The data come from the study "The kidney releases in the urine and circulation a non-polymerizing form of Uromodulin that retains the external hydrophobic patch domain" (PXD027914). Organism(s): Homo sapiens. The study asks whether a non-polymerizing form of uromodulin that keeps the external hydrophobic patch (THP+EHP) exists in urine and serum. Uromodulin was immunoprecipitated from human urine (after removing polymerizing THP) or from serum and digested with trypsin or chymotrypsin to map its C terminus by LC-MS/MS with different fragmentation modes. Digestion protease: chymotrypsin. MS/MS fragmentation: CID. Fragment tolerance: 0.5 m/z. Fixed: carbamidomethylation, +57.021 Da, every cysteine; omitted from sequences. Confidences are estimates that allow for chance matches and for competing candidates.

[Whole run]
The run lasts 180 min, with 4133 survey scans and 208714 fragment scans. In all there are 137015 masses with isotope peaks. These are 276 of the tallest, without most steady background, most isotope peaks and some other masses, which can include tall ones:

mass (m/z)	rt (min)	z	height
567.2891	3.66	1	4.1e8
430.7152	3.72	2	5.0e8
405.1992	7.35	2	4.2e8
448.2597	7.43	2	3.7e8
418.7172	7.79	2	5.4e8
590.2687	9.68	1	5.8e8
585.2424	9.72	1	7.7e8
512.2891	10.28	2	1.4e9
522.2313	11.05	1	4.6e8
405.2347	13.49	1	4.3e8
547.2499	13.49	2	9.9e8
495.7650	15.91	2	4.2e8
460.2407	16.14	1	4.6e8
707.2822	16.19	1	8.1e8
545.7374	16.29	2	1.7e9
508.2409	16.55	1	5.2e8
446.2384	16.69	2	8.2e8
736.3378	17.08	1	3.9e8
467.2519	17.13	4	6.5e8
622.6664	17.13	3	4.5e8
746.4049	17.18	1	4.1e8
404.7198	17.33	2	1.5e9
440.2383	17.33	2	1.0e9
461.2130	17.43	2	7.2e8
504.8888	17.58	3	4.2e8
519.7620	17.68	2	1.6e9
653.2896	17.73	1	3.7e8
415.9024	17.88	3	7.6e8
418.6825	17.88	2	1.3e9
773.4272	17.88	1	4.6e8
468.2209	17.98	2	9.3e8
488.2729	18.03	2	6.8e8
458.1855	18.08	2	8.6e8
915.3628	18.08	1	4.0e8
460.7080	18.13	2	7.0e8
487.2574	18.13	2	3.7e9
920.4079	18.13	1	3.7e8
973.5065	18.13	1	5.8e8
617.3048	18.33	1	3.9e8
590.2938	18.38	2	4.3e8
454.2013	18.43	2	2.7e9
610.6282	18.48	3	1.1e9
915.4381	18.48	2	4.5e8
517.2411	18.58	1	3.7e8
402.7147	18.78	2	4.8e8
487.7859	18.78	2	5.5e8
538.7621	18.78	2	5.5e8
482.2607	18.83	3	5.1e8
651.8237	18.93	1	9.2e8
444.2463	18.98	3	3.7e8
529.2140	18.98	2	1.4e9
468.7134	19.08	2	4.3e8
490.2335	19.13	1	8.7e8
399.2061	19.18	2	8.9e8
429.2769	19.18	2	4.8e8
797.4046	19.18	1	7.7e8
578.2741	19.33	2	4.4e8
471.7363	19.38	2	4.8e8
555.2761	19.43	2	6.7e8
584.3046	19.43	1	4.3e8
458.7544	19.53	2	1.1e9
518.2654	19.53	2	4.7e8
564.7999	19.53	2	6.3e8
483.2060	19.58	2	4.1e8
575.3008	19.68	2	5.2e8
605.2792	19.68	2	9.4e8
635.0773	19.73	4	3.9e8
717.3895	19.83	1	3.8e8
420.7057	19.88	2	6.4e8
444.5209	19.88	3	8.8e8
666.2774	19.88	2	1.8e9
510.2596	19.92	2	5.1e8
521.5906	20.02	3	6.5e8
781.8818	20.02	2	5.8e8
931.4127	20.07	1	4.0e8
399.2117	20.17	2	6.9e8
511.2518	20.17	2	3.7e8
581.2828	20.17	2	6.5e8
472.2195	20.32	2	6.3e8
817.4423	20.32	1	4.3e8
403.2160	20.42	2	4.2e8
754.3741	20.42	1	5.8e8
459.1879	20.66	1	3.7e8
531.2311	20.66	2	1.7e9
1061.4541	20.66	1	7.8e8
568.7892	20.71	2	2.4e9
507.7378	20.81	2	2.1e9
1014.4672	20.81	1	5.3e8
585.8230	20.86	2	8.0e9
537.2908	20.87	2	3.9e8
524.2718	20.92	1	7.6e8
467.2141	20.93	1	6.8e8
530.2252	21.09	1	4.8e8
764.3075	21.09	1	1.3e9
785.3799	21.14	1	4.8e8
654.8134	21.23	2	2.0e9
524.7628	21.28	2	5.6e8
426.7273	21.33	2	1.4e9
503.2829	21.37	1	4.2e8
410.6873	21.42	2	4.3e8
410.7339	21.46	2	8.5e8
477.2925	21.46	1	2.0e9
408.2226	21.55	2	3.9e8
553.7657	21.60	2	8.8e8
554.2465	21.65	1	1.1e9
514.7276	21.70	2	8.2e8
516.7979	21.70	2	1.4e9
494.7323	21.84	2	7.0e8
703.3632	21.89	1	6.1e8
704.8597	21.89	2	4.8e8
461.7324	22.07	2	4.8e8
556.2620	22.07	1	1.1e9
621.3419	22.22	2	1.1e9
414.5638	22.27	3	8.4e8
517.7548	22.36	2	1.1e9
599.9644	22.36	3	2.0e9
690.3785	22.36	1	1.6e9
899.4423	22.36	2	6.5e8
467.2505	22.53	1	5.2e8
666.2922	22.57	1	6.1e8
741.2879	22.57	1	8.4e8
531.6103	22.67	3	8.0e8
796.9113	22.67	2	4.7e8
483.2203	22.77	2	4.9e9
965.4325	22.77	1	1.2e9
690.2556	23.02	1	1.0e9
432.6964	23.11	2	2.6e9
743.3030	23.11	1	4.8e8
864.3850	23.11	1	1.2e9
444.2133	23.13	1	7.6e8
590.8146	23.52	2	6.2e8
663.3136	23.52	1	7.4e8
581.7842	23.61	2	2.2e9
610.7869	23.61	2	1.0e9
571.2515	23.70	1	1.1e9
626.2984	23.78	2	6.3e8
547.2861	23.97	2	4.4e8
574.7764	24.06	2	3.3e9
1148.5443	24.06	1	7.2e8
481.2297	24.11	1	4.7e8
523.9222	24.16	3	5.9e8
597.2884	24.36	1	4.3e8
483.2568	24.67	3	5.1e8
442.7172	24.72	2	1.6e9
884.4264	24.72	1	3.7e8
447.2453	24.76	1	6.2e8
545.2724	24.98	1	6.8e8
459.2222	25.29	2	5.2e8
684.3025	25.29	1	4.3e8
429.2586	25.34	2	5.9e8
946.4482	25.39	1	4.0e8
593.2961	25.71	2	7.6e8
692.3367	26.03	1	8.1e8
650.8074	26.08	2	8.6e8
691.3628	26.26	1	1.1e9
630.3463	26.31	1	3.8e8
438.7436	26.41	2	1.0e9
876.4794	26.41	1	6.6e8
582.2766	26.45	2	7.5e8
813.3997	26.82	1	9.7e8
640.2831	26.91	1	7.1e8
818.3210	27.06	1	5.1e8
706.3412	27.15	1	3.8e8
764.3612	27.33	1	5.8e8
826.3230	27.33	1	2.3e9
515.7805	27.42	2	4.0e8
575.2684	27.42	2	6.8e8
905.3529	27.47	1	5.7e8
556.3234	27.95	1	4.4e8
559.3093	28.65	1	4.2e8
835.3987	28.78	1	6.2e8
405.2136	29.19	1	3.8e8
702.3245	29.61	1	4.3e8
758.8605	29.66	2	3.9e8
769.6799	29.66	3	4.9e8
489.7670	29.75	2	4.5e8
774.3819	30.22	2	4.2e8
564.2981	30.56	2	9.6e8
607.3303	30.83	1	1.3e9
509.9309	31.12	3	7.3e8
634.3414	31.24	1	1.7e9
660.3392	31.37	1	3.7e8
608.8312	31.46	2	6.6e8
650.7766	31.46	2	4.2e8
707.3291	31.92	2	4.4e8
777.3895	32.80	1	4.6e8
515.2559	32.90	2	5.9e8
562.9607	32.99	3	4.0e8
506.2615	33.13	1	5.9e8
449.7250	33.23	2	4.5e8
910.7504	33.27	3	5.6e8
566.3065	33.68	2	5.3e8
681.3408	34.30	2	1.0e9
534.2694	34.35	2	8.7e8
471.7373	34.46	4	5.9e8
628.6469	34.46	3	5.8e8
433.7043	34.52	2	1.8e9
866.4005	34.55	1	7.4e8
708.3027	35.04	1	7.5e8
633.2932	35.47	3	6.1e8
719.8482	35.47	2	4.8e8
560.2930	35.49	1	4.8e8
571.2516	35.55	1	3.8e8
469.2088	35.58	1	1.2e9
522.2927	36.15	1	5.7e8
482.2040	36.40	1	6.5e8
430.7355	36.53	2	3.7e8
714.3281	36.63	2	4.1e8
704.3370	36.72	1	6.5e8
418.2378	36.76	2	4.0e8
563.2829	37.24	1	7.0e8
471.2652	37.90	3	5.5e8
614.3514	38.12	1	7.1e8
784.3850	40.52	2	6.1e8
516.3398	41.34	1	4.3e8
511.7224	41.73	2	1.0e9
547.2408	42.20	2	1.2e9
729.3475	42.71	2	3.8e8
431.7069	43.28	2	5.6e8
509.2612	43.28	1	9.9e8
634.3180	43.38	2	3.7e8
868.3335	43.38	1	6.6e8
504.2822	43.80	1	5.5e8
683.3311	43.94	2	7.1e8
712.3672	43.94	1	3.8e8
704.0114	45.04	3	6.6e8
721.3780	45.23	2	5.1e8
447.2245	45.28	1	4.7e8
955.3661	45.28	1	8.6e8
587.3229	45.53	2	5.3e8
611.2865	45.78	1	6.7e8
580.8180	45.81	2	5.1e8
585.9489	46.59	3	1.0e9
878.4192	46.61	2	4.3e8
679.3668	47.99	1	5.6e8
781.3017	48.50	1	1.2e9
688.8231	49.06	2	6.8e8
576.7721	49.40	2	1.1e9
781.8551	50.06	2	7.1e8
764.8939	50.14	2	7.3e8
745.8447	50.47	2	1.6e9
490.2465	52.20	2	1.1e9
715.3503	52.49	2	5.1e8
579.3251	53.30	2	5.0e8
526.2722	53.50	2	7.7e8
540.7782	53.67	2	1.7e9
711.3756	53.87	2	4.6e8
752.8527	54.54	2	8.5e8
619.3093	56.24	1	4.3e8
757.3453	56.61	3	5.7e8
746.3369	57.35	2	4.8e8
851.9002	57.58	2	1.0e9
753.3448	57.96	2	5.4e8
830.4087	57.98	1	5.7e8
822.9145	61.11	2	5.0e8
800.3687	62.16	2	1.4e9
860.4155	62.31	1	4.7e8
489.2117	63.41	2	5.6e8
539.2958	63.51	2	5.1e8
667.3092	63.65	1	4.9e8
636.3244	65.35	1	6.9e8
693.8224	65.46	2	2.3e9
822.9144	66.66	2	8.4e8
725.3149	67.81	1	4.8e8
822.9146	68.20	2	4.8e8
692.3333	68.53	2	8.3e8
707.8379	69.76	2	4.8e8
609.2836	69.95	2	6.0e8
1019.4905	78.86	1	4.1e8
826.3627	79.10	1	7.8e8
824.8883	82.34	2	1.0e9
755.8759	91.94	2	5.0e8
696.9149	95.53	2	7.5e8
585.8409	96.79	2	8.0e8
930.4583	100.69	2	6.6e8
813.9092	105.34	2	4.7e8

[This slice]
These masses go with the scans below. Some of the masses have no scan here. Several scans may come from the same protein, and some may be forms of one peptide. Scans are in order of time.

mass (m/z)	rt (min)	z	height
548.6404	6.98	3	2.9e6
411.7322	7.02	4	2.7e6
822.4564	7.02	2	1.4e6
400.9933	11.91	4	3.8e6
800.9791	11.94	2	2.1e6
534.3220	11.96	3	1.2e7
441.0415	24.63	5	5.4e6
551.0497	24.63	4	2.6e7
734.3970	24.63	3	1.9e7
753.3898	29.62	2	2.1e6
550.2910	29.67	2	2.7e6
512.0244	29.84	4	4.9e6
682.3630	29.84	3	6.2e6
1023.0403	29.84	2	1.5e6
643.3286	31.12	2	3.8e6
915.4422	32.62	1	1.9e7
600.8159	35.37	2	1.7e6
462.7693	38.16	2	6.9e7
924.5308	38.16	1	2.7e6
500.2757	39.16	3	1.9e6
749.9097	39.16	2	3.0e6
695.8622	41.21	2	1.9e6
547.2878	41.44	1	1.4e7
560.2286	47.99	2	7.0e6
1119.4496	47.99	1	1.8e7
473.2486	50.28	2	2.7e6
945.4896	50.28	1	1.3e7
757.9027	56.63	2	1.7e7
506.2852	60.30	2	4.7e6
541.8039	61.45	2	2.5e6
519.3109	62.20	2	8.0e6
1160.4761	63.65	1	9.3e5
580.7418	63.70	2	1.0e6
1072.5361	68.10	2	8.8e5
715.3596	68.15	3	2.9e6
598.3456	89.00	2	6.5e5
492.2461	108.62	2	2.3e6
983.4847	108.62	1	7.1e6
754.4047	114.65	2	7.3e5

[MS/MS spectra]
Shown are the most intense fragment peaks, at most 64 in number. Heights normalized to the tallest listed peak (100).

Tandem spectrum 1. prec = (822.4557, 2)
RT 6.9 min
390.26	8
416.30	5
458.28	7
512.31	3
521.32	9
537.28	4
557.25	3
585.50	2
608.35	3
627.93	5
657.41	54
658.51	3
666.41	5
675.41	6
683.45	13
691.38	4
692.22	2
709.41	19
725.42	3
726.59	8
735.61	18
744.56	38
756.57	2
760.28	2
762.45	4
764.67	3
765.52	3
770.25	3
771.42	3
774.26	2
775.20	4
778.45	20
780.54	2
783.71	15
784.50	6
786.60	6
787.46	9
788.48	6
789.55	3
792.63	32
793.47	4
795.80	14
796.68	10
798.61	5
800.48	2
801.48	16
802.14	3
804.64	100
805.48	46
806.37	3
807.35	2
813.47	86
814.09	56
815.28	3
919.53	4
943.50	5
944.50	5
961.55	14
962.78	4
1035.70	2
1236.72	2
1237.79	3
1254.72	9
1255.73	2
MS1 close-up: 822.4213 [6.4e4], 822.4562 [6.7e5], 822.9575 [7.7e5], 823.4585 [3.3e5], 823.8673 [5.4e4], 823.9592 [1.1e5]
Fragment annotation:
mz,ion
390.26,y3
657.41,y11-H2O^2
683.45,b5
726.59,b12-H2O^2
735.61,b12^2 or y12-H2O^2
744.56,y12^2
813.47,precursor-H2O^2
943.50,y8-H2O
944.50,y8-NH3
961.55,y8
1035.70,b8-NH3
1236.72,b10-H2O
1237.79,b10-NH3
1254.72,b10
1255.73,b10 M+1
Best candidate: RRRVDQLKSDQSR
Posterior probability: 0.99

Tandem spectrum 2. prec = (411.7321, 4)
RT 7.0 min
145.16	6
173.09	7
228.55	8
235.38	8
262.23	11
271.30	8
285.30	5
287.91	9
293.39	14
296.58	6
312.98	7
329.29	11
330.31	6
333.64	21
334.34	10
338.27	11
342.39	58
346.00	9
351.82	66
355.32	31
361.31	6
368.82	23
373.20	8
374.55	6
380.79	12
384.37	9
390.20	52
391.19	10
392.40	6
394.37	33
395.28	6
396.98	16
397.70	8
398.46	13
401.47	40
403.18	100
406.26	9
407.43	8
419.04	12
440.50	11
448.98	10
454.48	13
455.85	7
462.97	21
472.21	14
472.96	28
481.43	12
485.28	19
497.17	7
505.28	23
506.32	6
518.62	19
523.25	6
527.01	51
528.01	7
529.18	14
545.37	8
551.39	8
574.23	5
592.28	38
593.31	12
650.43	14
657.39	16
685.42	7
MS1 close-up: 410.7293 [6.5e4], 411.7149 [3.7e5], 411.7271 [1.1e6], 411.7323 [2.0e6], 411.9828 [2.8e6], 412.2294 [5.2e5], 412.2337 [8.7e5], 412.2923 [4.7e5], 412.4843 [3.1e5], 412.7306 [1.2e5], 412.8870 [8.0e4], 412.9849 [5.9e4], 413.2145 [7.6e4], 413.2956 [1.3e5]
Fragment annotation:
mz,ion
262.23,y2
342.39,b5^2
351.82,b8^3 or y6-H2O^2
373.20,y3-NH3
390.20,y3
391.19,y3 M+1
406.26,b6^2
462.97,b7^2
481.43,y8^2
505.28,y4
506.32,y4 M+1
527.01,b8^2
551.39,b4-NH3
574.23,y5-H2O
592.28,y5
593.31,y5 M+1
Best candidate: RRRVDQLKSDQSR
Posterior probability: 0.99

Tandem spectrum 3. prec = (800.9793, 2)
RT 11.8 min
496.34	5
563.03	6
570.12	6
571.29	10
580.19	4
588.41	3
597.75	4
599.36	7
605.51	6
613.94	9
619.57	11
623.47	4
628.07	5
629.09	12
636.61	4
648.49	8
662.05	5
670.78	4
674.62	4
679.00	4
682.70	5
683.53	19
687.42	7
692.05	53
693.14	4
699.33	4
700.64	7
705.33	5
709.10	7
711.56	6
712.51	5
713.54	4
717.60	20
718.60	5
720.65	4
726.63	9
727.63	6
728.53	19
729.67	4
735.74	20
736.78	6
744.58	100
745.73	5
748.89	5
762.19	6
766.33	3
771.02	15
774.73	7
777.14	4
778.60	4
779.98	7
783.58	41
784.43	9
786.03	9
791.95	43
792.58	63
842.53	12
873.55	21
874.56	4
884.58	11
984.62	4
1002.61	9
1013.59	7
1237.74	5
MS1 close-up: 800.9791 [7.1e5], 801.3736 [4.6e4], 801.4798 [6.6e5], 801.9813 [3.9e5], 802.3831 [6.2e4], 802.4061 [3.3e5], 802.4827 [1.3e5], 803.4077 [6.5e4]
Fragment annotation:
mz,ion
588.41,y5
599.36,b5
687.42,y11^2
692.05,b11^2
717.60,y6
718.60,y6 M+1
728.53,b6
729.67,b6 M+1
735.74,b12^2
791.95,precursor-H2O^2
873.55,y7
874.56,y7 M+1
884.58,b7
984.62,y8-H2O
1002.61,y8
1013.59,b8
1237.74,b10-NH3
Best candidate: KVKSREREQIKSL
Posterior probability: 0.99

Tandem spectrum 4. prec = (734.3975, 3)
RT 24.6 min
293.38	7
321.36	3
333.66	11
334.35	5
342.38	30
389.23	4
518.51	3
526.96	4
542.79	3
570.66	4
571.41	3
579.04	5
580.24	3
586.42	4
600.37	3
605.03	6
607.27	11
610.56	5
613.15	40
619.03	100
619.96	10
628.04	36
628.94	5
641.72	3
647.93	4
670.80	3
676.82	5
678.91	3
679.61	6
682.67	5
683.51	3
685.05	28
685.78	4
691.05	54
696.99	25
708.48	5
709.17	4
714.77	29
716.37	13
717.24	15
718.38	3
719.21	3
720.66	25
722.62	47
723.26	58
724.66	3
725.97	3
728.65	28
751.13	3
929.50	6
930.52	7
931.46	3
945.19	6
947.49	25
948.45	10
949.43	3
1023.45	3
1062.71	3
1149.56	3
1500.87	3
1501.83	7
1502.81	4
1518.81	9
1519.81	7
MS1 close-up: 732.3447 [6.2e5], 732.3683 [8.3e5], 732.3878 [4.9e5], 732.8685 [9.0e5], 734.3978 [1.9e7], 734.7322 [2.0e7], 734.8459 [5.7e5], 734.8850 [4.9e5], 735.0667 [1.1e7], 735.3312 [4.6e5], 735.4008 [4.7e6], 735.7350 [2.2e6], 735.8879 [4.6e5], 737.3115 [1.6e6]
Relative to scan 2, this peptide measures about 557.27 Da heavier. The peaks in common include that scan's b5^2 and b8^2. Shifted by that mass: scan 2's y3 to 947.49 (y8 here), y5 to 1149.56 (y10 here).
Fragment annotation:
mz,ion
342.38,b5^2
526.96,b8^2
619.03,b15^3 or b10-H2O^2
628.04,b10^2
685.05,b17-H2O^3 or b17-NH3^3
691.05,b17^3
728.65,precursor-H2O^3
929.50,y8-H2O
930.52,y8-NH3
931.46,y8-NH3 M+1
945.19,y16^2
947.49,y8
948.45,y8 M+1
1149.56,y10
1518.81,y13
1519.81,y13 M+1
Best candidate: RRRVDQLKSDQSRLDSEL
Posterior probability: 0.90

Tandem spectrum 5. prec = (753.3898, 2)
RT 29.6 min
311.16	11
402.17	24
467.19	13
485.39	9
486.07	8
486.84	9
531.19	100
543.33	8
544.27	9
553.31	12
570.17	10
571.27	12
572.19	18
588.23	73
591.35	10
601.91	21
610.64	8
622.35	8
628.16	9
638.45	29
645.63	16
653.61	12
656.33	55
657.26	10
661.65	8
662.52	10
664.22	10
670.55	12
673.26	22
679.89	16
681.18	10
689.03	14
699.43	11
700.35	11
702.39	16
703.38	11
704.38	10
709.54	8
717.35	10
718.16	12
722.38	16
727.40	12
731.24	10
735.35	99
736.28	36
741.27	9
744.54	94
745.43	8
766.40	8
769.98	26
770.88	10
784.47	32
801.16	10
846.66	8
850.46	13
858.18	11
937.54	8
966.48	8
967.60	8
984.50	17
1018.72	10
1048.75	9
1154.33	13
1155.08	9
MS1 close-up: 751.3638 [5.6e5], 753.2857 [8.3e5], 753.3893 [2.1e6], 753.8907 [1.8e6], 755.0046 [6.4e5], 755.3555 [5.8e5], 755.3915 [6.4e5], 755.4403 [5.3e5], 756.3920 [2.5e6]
Fragment annotation:
mz,ion
543.33,b4
610.64,y10^2
656.33,b5
657.26,b5 M+1
689.03,y11^2
722.38,y6
744.54,precursor-H2O^2
766.40,b6-H2O
784.47,b6
850.46,y7
966.48,b8-H2O
967.60,b8-NH3
984.50,b8
Best candidate: EREQIKSLNNQF
Posterior probability: 0.99

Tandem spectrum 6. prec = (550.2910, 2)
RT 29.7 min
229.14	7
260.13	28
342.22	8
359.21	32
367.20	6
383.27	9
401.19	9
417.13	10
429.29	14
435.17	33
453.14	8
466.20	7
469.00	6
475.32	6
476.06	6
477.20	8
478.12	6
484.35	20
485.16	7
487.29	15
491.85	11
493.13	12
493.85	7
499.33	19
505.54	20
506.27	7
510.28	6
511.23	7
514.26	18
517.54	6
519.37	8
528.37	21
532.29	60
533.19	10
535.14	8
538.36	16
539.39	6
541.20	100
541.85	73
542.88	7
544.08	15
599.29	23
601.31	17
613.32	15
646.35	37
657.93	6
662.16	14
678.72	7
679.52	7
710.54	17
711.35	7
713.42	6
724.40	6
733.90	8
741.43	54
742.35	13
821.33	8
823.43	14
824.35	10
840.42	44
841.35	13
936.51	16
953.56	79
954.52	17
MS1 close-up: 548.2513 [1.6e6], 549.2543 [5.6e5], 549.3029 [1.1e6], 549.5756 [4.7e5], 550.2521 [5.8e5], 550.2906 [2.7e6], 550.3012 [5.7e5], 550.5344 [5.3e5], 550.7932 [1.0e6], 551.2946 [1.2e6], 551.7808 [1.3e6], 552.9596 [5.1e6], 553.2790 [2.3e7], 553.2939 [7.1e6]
Fragment annotation:
mz,ion
260.13,y2
342.22,y3-NH3
359.21,y3
487.29,y4
499.33,b4
541.20,precursor-H2O^2
601.31,y5
613.32,b5
713.42,a6
724.40,b6-NH3
741.43,b6
742.35,b6 M+1
823.43,b7-NH3
840.42,b7
841.35,b7 M+1
936.51,b8-NH3
953.56,b8
954.52,b8 M+1
Best candidate: LEQQNQVLQ
Posterior probability: 0.99

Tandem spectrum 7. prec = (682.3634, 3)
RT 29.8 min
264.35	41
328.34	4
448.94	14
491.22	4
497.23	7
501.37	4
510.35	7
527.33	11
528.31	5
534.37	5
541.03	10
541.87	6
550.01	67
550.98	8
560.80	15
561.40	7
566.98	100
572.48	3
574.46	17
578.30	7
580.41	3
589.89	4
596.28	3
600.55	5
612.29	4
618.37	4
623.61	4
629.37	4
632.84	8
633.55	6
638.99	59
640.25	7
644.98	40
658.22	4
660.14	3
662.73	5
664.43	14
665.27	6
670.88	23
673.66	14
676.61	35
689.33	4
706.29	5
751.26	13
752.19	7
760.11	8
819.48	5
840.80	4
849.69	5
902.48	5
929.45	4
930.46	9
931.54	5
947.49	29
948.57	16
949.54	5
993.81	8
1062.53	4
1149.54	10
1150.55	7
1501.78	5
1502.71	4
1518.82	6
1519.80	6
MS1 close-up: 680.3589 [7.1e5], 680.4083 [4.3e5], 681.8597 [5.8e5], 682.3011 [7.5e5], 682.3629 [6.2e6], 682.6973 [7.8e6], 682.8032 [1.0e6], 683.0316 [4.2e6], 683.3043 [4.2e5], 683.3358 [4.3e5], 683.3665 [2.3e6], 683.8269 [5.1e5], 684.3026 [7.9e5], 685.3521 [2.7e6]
Against scan 4, the neutral mass is about 156.10 Da lighter. Recurring here: scan 4's y8, y10 and y13. Shifted by that mass, divided by the ion's charge: that scan's b5^2 to 264.35 (b4^2 here), b8^2 to 448.94 (b7^2 here), b10^2 to 550.01 (b9^2 here).
Fragment annotation:
mz,ion
264.35,b4^2
328.34,b5^2
448.94,b7^2
510.35,b4-NH3
527.33,b4
528.31,b4 M+1
541.03,b9-H2O^2
550.01,b9^2
560.80,b14-H2O^3
566.98,b14^3
638.99,b16^3 or y11^2
676.61,precursor-H2O^3
760.11,y13^2
819.48,y7
849.69,b14^2
929.45,y8-H2O
930.46,y8-NH3
931.54,y8-NH3 M+1
947.49,y8
948.57,y8 M+1
1062.53,y9
1149.54,y10
1150.55,y10 M+1
1501.78,y13-NH3
1502.71,y13-NH3 M+1
1518.82,y13
1519.80,y13 M+1
Best candidate: RRVDQLKSDQSRLDSEL
Posterior probability: 0.99

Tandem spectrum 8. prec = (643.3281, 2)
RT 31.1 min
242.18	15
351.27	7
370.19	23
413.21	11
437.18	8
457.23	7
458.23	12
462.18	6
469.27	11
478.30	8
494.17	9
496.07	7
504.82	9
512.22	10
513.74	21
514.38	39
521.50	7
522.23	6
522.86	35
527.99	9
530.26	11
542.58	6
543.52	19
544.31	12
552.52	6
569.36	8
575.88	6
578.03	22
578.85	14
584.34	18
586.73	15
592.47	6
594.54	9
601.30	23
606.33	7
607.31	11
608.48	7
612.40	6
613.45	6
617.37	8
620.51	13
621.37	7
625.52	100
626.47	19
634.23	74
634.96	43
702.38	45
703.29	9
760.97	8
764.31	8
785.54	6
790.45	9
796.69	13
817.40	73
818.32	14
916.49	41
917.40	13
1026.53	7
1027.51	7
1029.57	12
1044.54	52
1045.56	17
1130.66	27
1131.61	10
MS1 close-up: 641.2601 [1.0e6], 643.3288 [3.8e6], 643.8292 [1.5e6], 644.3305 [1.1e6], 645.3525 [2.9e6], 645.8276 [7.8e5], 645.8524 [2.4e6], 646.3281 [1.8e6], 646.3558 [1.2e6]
Fragment annotation:
mz,ion
242.18,b2
370.19,b3
413.21,y3
469.27,b4
514.38,y4
522.86,y9^2
584.34,b5
586.73,y10^2
601.30,y5
634.23,precursor-H2O^2
702.38,y6
703.29,y6 M+1
817.40,y7
818.32,y7 M+1
916.49,y8
917.40,y8 M+1
1026.53,y9-H2O
1027.51,y9-NH3
1029.57,b9
1044.54,y9
1045.56,y9 M+1
1130.66,b10
1131.61,b10 M+1
Best candidate: LQQVDTSTRTH
Posterior probability: 0.99

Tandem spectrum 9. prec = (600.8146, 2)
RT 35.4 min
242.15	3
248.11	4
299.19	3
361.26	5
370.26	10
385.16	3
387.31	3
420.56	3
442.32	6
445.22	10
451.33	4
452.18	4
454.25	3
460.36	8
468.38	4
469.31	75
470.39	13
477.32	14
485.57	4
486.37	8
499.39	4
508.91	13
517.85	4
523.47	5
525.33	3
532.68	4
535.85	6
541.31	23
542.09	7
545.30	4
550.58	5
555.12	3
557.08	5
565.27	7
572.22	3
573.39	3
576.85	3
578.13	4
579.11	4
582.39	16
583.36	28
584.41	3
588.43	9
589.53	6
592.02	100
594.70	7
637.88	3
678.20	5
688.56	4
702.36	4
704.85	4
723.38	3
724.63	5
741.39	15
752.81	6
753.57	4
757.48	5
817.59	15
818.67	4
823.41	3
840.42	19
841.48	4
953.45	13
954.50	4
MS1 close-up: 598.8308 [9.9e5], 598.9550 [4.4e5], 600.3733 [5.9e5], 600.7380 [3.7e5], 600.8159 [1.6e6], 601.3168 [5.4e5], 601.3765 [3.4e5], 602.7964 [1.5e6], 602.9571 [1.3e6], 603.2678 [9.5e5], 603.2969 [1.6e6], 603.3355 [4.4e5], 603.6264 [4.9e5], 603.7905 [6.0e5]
Against scan 6, the neutral mass is about 101.05 Da heavier. Shared peaks include scan 6's b4, b6, b7 and b8. Moved by the same mass: scan 6's y2 to 361.26 (y3 here), y3 to 460.36 (y4 here), y4 to 588.43 (y5 here), y5 to 702.36 (y6 here).
Fragment annotation:
mz,ion
248.11,y2
361.26,y3
442.32,y4-H2O
460.36,y4
499.39,b4
588.43,y5
592.02,precursor-H2O^2
702.36,y6
723.38,b6-H2O
741.39,b6
823.41,b7-NH3
840.42,b7
841.48,b7 M+1
953.45,b8
954.50,b8 M+1
Best candidate: LEQQNQVLQT
Posterior probability: 0.99

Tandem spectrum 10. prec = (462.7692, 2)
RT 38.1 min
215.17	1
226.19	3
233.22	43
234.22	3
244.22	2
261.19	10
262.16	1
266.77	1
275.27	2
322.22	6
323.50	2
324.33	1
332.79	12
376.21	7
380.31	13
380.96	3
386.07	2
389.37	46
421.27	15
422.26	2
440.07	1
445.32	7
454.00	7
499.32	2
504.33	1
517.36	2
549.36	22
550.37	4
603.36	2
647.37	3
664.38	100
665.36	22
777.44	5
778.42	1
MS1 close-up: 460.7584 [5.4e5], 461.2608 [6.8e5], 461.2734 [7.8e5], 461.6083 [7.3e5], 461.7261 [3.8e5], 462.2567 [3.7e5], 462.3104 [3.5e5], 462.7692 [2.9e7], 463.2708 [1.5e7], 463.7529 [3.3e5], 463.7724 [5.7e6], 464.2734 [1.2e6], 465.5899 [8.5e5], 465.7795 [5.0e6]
Fragment annotation:
mz,ion
233.22,a2
261.19,b2
275.27,y4^2
322.22,y2
332.79,y5^2
376.21,b3
380.31,b6^2 or y6-H2O^2
389.37,y6^2
421.27,y3
422.26,y3 M+1
454.00,precursor-H2O^2
504.33,b4
549.36,y4
550.37,y4 M+1
603.36,b5
647.37,y5-NH3
664.38,y5
665.36,y5 M+1
777.44,y6
778.42,y6 M+1
Best candidate: FIDKVRF
Posterior probability: 0.99

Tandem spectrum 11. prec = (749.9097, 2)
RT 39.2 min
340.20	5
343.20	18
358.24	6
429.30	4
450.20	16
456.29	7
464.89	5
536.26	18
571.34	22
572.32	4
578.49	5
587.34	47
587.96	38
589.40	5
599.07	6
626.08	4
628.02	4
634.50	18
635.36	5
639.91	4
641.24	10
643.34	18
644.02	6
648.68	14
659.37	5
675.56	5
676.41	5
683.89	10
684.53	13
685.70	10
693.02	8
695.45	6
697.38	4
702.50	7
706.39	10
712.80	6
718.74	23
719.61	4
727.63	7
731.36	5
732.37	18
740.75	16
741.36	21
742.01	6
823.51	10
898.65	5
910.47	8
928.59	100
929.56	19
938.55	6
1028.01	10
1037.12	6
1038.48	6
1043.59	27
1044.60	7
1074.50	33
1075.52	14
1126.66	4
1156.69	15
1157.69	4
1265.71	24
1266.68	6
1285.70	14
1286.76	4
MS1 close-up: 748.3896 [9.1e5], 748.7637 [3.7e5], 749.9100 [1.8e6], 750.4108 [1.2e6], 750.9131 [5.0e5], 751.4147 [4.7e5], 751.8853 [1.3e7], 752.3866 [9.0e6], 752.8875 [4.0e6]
Fragment annotation:
mz,ion
343.20,b3
456.29,b4
464.89,y8^2
571.34,b5
589.40,y5
634.50,y11-H2O^2
643.34,y11^2
683.89,y12-H2O^2
693.02,y12^2
702.50,y6
740.75,precursor-H2O^2
910.47,b8
928.59,y8
929.56,y8 M+1
1038.48,b9
1043.59,y9
1044.60,y9 M+1
1156.69,y10
1157.69,y10 M+1
1265.71,b11
1266.68,b11 M+1
1285.70,y11
1286.76,y11 M+1
Best candidate: NVEIDPEIQKVKS
Posterior probability: 0.99

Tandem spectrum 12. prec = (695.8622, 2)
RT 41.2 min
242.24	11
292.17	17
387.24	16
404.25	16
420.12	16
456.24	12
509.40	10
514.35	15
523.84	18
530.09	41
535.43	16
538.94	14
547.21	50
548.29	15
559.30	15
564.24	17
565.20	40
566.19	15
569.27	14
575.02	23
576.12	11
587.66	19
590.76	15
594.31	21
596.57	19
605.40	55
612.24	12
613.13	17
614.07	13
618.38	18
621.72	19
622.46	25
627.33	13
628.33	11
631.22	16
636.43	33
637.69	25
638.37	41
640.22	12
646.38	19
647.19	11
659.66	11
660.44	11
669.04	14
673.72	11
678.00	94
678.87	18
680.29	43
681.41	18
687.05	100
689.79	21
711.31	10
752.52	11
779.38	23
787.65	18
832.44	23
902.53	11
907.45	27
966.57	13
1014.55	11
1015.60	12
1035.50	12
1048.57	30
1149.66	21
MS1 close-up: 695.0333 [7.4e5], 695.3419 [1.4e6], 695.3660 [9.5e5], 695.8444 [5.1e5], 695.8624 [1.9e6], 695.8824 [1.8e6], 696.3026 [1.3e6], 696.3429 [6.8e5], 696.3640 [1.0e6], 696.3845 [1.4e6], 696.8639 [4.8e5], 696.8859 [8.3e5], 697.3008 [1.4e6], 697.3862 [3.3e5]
Fragment annotation:
mz,ion
456.24,a4
565.20,y5
566.19,y5 M+1
575.02,y10^2
594.31,b5-H2O
612.24,b5
636.43,b11^2
680.29,y6
681.41,y6 M+1
687.05,precursor-H2O^2
711.31,b6
779.38,y7
907.45,y8
1014.55,b9
1035.50,y9
Best candidate: ELLQQVDTSTRT
Posterior probability: 0.99

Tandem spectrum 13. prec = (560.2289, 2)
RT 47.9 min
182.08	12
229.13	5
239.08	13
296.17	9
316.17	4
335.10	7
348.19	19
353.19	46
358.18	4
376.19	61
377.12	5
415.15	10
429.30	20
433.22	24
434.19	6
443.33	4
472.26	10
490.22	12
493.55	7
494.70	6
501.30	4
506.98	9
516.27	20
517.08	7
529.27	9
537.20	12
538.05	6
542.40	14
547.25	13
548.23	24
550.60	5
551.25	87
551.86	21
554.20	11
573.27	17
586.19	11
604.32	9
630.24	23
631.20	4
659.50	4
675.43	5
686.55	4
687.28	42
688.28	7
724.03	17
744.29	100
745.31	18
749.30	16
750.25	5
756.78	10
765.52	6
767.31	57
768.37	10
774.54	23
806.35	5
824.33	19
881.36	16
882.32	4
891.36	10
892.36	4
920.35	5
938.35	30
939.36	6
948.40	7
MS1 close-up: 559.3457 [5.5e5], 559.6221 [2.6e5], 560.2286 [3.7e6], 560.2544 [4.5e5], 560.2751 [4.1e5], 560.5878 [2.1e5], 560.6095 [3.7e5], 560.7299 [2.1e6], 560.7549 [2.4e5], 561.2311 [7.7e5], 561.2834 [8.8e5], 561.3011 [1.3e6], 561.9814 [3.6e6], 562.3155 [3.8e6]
Fragment annotation:
mz,ion
182.08,y1
229.13,b4
239.08,y2
296.17,y3
335.10,y4-H2O
348.19,a5
353.19,y4
358.18,b5-H2O
376.19,b5
377.12,b5 M+1
415.15,b6-H2O
433.22,b6
434.19,b6 M+1
472.26,b7-H2O
490.22,b7
516.27,y5
517.08,y5 M+1
529.27,b8-H2O
547.25,b8
551.25,precursor-H2O^2
573.27,y6
586.19,b9-H2O
604.32,b9
630.24,y7
631.20,y7 M+1
687.28,y8
688.28,y8 M+1
744.29,y9
745.31,y9 M+1
749.30,b10-H2O
750.25,b10-H2O M+1
767.31,b10
768.37,b10 M+1
806.35,b11-H2O
824.33,b11
881.36,b12
882.32,b12 M+1
891.36,y10
892.36,y10 M+1
920.35,b13-H2O
938.35,b13
939.36,b13 M+1
948.40,y11
Best candidate: GGGGFGGGGYGGGY
Posterior probability: 0.99

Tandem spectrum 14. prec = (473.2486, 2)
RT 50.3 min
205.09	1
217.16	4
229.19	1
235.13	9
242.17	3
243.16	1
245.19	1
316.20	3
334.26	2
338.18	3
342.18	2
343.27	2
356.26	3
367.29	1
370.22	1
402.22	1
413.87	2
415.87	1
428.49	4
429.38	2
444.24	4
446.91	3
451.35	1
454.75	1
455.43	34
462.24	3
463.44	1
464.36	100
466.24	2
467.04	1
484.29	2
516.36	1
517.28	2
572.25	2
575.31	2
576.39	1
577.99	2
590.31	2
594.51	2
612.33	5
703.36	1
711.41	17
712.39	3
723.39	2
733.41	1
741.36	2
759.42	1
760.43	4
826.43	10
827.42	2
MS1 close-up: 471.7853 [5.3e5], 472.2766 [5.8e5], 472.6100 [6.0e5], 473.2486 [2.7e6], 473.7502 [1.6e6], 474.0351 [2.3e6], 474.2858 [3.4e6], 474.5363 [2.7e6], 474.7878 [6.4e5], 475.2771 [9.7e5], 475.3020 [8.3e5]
Relative to scan 12, the neutral mass is about 445.23 Da lighter. Shared peaks include scan 12's b5 and b6. Moved by the same mass: scan 12's y6 to 235.13 (y2 here), y7 to 334.26 (y3 here), y8 to 462.24 (y4 here).
Fragment annotation:
mz,ion
217.16,y2-H2O
235.13,y2
316.20,y3-H2O
334.26,y3
338.18,b3-H2O
356.26,b3
444.24,y4-H2O
462.24,y4
464.36,precursor-H2O^2
572.25,y5-H2O
612.33,b5
711.41,b6
712.39,b6 M+1
826.43,b7
827.42,b7 M+1
Best candidate: ELLQQVDT
Posterior probability: 0.99

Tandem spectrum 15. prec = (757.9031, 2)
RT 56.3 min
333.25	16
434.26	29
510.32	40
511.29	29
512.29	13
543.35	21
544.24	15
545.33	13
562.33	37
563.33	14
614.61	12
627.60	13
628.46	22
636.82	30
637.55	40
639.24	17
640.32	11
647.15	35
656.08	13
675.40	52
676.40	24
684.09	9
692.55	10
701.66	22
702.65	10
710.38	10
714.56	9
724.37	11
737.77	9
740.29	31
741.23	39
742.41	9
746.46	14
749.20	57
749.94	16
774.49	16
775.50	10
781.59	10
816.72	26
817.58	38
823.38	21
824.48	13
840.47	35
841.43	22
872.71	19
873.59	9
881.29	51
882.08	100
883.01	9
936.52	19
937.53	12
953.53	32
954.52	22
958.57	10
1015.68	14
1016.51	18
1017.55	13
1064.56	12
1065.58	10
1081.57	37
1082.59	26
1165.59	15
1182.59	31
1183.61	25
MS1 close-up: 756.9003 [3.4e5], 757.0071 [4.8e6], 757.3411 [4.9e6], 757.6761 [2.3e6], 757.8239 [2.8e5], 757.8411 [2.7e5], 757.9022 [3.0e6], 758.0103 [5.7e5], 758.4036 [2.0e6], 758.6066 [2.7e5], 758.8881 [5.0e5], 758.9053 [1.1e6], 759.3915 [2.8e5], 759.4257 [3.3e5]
Compared with scan 9, the neutral mass is about 314.18 Da heavier. Shared peaks include scan 9's b6, b7 and b8. Shifted by that mass: scan 9's y2 to 562.33 (y4 here), y3 to 675.40 (y5 here), y4 to 774.49 (y6 here), y6 to 1016.51 (y8 here).
Fragment annotation:
mz,ion
333.25,y2
434.26,y3
562.33,y4
563.33,y4 M+1
636.82,y10^2
675.40,y5
676.40,y5 M+1
724.37,b6-NH3
741.23,b6
742.41,b6 M+1
749.20,precursor-H2O^2
774.49,y6
775.50,y6 M+1
823.38,b7-NH3
824.48,b7-NH3 M+1
840.47,b7
841.43,b7 M+1
936.52,b8-NH3
937.53,b8-NH3 M+1
953.53,b8
954.52,b8 M+1
1016.51,y8
1017.55,y8 M+1
1064.56,b9-NH3
1065.58,b9-NH3 M+1
1081.57,b9
1082.59,b9 M+1
1165.59,b10-NH3
1182.59,b10
1183.61,b10 M+1
Best candidate: LEQQNQVLQTKW
Posterior probability: 0.99

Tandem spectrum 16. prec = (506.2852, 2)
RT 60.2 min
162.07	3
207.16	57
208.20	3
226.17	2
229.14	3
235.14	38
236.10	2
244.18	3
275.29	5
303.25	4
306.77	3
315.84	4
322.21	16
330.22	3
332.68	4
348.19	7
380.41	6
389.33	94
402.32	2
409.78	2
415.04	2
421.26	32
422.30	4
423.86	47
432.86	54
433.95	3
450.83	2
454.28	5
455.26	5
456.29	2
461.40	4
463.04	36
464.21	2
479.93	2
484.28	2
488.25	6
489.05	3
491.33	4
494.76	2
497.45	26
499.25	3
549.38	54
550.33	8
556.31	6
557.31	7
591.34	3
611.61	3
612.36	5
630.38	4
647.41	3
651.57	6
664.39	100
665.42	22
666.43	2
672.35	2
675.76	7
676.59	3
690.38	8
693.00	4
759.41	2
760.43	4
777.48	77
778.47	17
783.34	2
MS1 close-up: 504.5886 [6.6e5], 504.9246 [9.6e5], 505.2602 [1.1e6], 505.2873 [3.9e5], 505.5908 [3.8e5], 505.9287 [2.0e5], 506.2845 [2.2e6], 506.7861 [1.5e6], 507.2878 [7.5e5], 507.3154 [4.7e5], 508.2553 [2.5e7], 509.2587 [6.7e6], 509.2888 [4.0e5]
Relative to scan 10, the neutral mass is about 87.03 Da heavier. The peaks in common include scan 10's y2, y3, y4, y5, y6 and y6^2. Moved by the same mass: that scan's b2 to 348.19 (b3 here), b4 to 591.34 (b5 here), b5 to 690.38 (b6 here).
Fragment annotation:
mz,ion
207.16,a2
235.14,b2
322.21,y2
330.22,b3-H2O
348.19,b3
389.33,y6^2
421.26,y3
422.30,y3 M+1
423.86,b7^2
463.04,y7^2
497.45,precursor-H2O^2
549.38,y4
550.33,y4 M+1
591.34,b5
647.41,y5-NH3
664.39,y5
665.42,y5 M+1
672.35,b6-H2O
690.38,b6
759.41,y6-H2O
760.43,y6-NH3
777.48,y6
778.47,y6 M+1
Best candidate: SFIDKVRF
Posterior probability: 0.99

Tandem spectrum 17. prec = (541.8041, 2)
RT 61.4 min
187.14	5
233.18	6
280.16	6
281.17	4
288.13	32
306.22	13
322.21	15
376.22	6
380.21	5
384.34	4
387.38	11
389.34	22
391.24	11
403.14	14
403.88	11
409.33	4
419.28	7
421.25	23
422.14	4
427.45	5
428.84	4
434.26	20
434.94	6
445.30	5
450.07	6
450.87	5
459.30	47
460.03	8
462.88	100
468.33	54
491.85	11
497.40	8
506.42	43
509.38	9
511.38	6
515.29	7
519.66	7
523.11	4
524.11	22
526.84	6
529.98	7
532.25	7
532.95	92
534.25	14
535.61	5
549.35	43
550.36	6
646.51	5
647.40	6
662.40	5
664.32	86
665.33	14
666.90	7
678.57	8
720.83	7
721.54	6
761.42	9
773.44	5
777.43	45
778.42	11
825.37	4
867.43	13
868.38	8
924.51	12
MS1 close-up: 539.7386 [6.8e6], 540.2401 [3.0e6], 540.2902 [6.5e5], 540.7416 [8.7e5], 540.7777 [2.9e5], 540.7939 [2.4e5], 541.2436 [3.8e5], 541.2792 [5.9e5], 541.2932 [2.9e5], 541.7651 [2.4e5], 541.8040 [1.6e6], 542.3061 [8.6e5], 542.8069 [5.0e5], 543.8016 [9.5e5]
Compared with scan 16, this peptide measures about 71.04 Da heavier. Shared peaks include that scan's y2, y3, y4, y5, y6, y6^2 and y7^2. Shifted by that mass, divided by the ion's charge: scan 16's b2 to 306.22 (b3 here), b3 to 419.28 (b4 here), b5 to 662.40 (b6 here), b6 to 761.42 (b7 here), b7^2 to 459.30 (b8^2 here).
Fragment annotation:
mz,ion
288.13,b3-H2O
306.22,b3
322.21,y2
389.34,y6^2
391.24,a4
403.14,y3-H2O
419.28,b4
421.25,y3
422.14,y3 M+1
459.30,b8^2
462.88,y7^2
506.42,y8^2
532.95,precursor-H2O^2
534.25,b5
549.35,y4
550.36,y4 M+1
647.40,y5-NH3
662.40,b6
664.32,y5
665.33,y5 M+1
761.42,b7
777.43,y6
778.42,y6 M+1
924.51,y7
Best candidate: ASFIDKVRF
Posterior probability: 0.99

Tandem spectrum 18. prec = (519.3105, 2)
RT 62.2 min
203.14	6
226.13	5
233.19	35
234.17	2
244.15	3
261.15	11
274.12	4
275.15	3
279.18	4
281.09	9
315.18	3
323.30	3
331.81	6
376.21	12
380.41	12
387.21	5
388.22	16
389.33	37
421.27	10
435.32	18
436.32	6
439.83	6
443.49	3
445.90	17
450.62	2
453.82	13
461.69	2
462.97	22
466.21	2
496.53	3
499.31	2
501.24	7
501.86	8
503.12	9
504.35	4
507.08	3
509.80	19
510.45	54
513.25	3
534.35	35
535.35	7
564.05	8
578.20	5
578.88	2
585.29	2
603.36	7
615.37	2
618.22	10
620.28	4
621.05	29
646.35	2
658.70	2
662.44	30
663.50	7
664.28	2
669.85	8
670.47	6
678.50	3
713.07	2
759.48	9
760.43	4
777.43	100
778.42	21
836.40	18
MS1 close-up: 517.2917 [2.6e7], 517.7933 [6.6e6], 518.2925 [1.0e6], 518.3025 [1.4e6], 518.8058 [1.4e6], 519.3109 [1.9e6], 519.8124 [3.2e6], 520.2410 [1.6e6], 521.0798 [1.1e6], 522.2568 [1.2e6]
Compared with scan 10, the neutral mass is about 113.08 Da heavier. Recurring here: that scan's b2, b3 and b5. Shifted by that mass, divided by the ion's charge: that scan's y2 to 435.32 (y3 here), y3 to 534.35 (y4 here), y4 to 662.44 (y5 here), y5 to 777.43 (y6 here), y5^2 to 389.33 (y6^2 here).
Fragment annotation:
mz,ion
233.19,a2
261.15,b2
279.18,y2
376.21,b3
380.41,b6^2 or y6-H2O^2
389.33,y6^2
435.32,y3
436.32,y3 M+1
445.90,y7^2
453.82,b7^2
510.45,precursor-H2O^2
534.35,y4
535.35,y4 M+1
585.29,b5-H2O
603.36,b5
662.44,y5
663.50,y5 M+1
759.48,b6
777.43,y6
778.42,y6 M+1
Best candidate: FIDKVRFL
Posterior probability: 0.99

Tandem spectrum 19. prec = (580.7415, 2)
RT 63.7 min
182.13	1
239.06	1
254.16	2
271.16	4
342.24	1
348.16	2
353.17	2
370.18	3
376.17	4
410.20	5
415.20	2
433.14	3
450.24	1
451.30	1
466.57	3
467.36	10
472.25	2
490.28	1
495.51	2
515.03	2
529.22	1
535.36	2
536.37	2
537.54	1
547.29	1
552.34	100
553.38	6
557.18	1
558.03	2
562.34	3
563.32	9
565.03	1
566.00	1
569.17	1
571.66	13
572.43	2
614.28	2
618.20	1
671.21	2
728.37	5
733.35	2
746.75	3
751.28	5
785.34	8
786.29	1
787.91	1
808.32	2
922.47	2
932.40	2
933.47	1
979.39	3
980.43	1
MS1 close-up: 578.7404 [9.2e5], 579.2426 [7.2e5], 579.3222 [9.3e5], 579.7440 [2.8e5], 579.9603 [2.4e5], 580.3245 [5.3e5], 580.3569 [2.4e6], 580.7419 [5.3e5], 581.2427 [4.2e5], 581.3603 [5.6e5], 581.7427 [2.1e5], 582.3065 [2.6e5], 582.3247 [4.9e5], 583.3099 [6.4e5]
Fragment annotation:
mz,ion
348.16,a5
376.17,b5
410.20,y5
433.14,b6
571.66,precursor-H2O^2
728.37,y9
751.28,b10
785.34,y10
786.29,y10 M+1
979.39,b14
980.43,b14 M+1
Best candidate: GGGGFGGGGFGGGGY
Posterior probability: 0.95

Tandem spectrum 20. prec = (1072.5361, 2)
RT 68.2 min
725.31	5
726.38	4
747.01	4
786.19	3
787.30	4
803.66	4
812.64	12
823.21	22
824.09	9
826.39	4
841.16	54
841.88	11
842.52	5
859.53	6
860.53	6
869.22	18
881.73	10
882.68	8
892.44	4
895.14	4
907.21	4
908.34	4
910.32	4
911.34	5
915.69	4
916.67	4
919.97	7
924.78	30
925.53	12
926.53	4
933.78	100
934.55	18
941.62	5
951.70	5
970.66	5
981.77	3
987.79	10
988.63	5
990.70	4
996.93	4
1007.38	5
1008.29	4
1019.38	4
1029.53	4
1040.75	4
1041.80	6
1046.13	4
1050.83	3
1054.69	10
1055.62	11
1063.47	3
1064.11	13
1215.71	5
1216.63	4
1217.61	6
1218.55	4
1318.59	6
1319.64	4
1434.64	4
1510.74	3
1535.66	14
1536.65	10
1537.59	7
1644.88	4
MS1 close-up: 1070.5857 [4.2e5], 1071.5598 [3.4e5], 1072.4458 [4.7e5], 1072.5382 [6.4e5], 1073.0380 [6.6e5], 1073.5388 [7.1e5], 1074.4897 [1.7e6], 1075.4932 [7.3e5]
Fragment annotation:
mz,ion
812.64,b14^2
826.39,b7
869.22,b15^2
910.32,b8-NH3
933.78,b16^2
1029.53,y8
1217.61,y10
1218.55,y10 M+1
1318.59,y11
1319.64,y11 M+1
Best candidate: ELLQQVDTSTRTHNLEPY
Posterior probability: 0.99

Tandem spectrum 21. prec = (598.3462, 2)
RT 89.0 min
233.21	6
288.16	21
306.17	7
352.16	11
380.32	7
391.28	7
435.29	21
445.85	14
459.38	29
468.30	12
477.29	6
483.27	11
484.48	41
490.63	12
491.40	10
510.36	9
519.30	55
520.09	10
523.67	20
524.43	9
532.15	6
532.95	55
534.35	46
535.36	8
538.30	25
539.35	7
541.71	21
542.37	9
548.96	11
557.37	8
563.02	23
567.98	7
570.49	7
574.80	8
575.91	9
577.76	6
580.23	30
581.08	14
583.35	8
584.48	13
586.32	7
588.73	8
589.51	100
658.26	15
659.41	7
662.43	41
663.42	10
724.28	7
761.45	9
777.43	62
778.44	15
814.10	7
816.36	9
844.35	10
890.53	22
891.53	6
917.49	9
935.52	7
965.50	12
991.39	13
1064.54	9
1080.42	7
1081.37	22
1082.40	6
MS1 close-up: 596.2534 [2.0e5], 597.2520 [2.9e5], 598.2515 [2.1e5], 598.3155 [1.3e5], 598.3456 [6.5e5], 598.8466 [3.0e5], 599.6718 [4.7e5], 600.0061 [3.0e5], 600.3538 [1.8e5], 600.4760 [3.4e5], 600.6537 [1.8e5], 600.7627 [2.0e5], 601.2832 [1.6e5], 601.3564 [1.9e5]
Relative to scan 17, the neutral mass is about 113.08 Da heavier. Shared peaks include that scan's b3, b7 and b8^2. Moved by the same mass: that scan's y2 to 435.29 (y3 here), y3 to 534.35 (y4 here), y4 to 662.43 (y5 here), y5 to 777.43 (y6 here), y6 to 890.53 (y7 here).
Fragment annotation:
mz,ion
288.16,b3-H2O
306.17,b3
380.32,y6-H2O^2
391.28,a4
435.29,y3
445.85,y7^2
459.38,b8^2
519.30,y8^2
532.95,b9^2
534.35,y4
535.36,y4 M+1
563.02,y9^2
589.51,precursor-H2O^2
662.43,y5
663.42,y5 M+1
761.45,b7
777.43,y6
778.44,y6 M+1
890.53,y7
891.53,y7 M+1
917.49,b8
1064.54,b9
Best candidate: ASFIDKVRFL
Posterior probability: 0.99

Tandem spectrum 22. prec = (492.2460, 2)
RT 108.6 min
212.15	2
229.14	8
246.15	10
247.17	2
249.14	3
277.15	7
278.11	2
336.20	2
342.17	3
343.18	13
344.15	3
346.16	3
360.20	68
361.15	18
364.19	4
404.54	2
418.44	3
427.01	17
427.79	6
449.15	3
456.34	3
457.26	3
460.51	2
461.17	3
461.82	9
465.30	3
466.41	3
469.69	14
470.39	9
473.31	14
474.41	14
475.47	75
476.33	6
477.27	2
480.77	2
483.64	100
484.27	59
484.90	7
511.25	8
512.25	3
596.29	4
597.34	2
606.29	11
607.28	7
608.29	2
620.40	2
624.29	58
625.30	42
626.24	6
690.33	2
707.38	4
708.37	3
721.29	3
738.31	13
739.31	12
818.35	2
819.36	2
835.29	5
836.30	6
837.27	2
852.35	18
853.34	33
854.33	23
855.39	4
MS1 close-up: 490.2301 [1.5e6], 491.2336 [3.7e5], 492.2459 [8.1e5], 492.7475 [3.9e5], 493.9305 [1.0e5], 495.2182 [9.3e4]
Fragment annotation:
mz,ion
229.14,y2-NH3
246.15,y2
249.14,a2
277.15,b2
336.20,a3
342.17,y3-H2O
343.18,y3-NH3
346.16,b3-H2O
360.20,y3
361.15,y3 M+1
364.19,b3
456.34,y4-NH3
473.31,y4
483.64,precursor-H2O^2
511.25,b4
512.25,b4 M+1
596.29,a5
606.29,b5-H2O
620.40,y5
624.29,b5
690.33,y6-NH3
707.38,y6
721.29,b6-NH3
738.31,b6
819.36,y7-NH3
835.29,b7-NH3
852.35,b7
Best candidate: FESFINNL
Posterior probability: 0.99

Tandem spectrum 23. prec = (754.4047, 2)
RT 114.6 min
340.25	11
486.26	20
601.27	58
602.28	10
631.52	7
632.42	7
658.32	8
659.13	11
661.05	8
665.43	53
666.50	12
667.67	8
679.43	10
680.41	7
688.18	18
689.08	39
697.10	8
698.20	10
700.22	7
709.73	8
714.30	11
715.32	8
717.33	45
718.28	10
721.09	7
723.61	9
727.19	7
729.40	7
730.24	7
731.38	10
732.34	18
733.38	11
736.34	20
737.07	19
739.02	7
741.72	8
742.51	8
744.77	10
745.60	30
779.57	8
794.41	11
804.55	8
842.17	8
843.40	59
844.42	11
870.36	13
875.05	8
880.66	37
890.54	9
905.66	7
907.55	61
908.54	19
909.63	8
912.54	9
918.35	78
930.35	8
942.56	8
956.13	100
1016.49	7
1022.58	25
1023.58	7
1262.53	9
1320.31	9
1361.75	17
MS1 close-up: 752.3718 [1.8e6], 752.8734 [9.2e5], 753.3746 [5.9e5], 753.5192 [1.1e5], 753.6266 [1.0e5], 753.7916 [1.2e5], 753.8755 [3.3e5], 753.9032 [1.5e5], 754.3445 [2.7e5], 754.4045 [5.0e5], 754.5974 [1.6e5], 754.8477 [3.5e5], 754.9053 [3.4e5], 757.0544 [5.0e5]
Fragment annotation:
mz,ion
486.26,y4
601.27,y5
602.28,y5 M+1
665.43,b6
666.50,b6 M+1
714.30,y6
745.60,precursor-H2O^2
794.41,b7
843.40,y7
844.42,y7 M+1
890.54,b8-NH3
907.55,b8
908.54,b8 M+1
942.56,y8
1022.58,b9
1023.58,b9 M+1
1361.75,b12
Best candidate: LQPLNVEIDPEIQ
Posterior probability: 0.99

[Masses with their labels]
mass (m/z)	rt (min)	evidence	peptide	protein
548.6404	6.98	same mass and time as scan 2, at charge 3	RRRVDQLKSDQSR	KRT1 (or a close relative), a contaminant
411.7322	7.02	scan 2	RRRVDQLKSDQSR	KRT1 (or a close relative), a contaminant
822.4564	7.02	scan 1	RRRVDQLKSDQSR	KRT1 (or a close relative), a contaminant
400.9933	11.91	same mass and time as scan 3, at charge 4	KVKSREREQIKSL	KRT1 (or a close relative), a contaminant
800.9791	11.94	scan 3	KVKSREREQIKSL	KRT1 (or a close relative), a contaminant
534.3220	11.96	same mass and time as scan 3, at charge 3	KVKSREREQIKSL	KRT1 (or a close relative), a contaminant
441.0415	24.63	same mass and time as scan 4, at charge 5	RRRVDQLKSDQSRLDSEL	KRT1 (or a close relative), a contaminant
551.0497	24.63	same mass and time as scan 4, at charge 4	RRRVDQLKSDQSRLDSEL	KRT1 (or a close relative), a contaminant
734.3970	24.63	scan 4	RRRVDQLKSDQSRLDSEL	KRT1 (or a close relative), a contaminant
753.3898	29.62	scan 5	EREQIKSLNNQF	KRT1 (or a close relative), a contaminant
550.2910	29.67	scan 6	LEQQNQVLQ	KRT1 (or a close relative), a contaminant
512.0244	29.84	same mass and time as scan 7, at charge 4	RRVDQLKSDQSRLDSEL	KRT1 (or a close relative), a contaminant
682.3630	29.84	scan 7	RRVDQLKSDQSRLDSEL	KRT1 (or a close relative), a contaminant
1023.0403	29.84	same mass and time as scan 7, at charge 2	RRVDQLKSDQSRLDSEL	KRT1 (or a close relative), a contaminant
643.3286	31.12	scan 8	LQQVDTSTRTH	KRT1 (or a close relative), a contaminant
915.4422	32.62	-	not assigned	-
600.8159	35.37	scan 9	LEQQNQVLQT	KRT1 (or a close relative), a contaminant
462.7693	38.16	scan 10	FIDKVRF	KRT1 (or a close relative), a contaminant
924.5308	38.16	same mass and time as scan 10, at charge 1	FIDKVRF	KRT1 (or a close relative), a contaminant
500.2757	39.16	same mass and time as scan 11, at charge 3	NVEIDPEIQKVKS	KRT1 (or a close relative), a contaminant
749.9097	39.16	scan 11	NVEIDPEIQKVKS	KRT1 (or a close relative), a contaminant
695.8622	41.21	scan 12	ELLQQVDTSTRT	KRT1 (or a close relative), a contaminant
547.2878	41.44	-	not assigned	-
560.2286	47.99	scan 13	GGGGFGGGGYGGGY	KRT1 (or a close relative), a contaminant
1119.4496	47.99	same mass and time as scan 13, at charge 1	GGGGFGGGGYGGGY	KRT1 (or a close relative), a contaminant
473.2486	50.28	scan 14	ELLQQVDT	KRT1 (or a close relative), a contaminant
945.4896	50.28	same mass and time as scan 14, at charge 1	ELLQQVDT	KRT1 (or a close relative), a contaminant
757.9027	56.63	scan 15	LEQQNQVLQTKW	KRT1 (or a close relative), a contaminant
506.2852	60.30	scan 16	SFIDKVRF	KRT1 (or a close relative), a contaminant
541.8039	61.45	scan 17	ASFIDKVRF	KRT1 (or a close relative), a contaminant
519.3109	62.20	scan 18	FIDKVRFL	KRT1 (or a close relative), a contaminant
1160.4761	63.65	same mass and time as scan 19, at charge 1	GGGGFGGGGFGGGGY	KRT1 (or a close relative), a contaminant
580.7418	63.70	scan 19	GGGGFGGGGFGGGGY	KRT1 (or a close relative), a contaminant
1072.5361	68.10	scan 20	ELLQQVDTSTRTHNLEPY	KRT1 (or a close relative), a contaminant
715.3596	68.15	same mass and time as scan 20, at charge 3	ELLQQVDTSTRTHNLEPY	KRT1 (or a close relative), a contaminant
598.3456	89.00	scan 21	ASFIDKVRFL	KRT1 (or a close relative), a contaminant
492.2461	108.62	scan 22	FESFINNL	KRT1 (or a close relative), a contaminant
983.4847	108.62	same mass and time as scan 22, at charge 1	FESFINNL	KRT1 (or a close relative), a contaminant
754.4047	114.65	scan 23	LQPLNVEIDPEIQ	KRT1 (or a close relative), a contaminant

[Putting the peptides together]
- Scans 1, 2, 3, 4, 5, 6, 7, 8, 9, 10, 11, 12, 13, 14, 15, 16, 17, 18, 19, 20, 21, 22 and 23: 22 peptides of Keratin, type II cytoskeletal 1 (KRT1, P04264), a common contaminant. These scans cover residues 125-143 and 162-256 of its 644 residues. 8 of the peptides could also come from a close relative.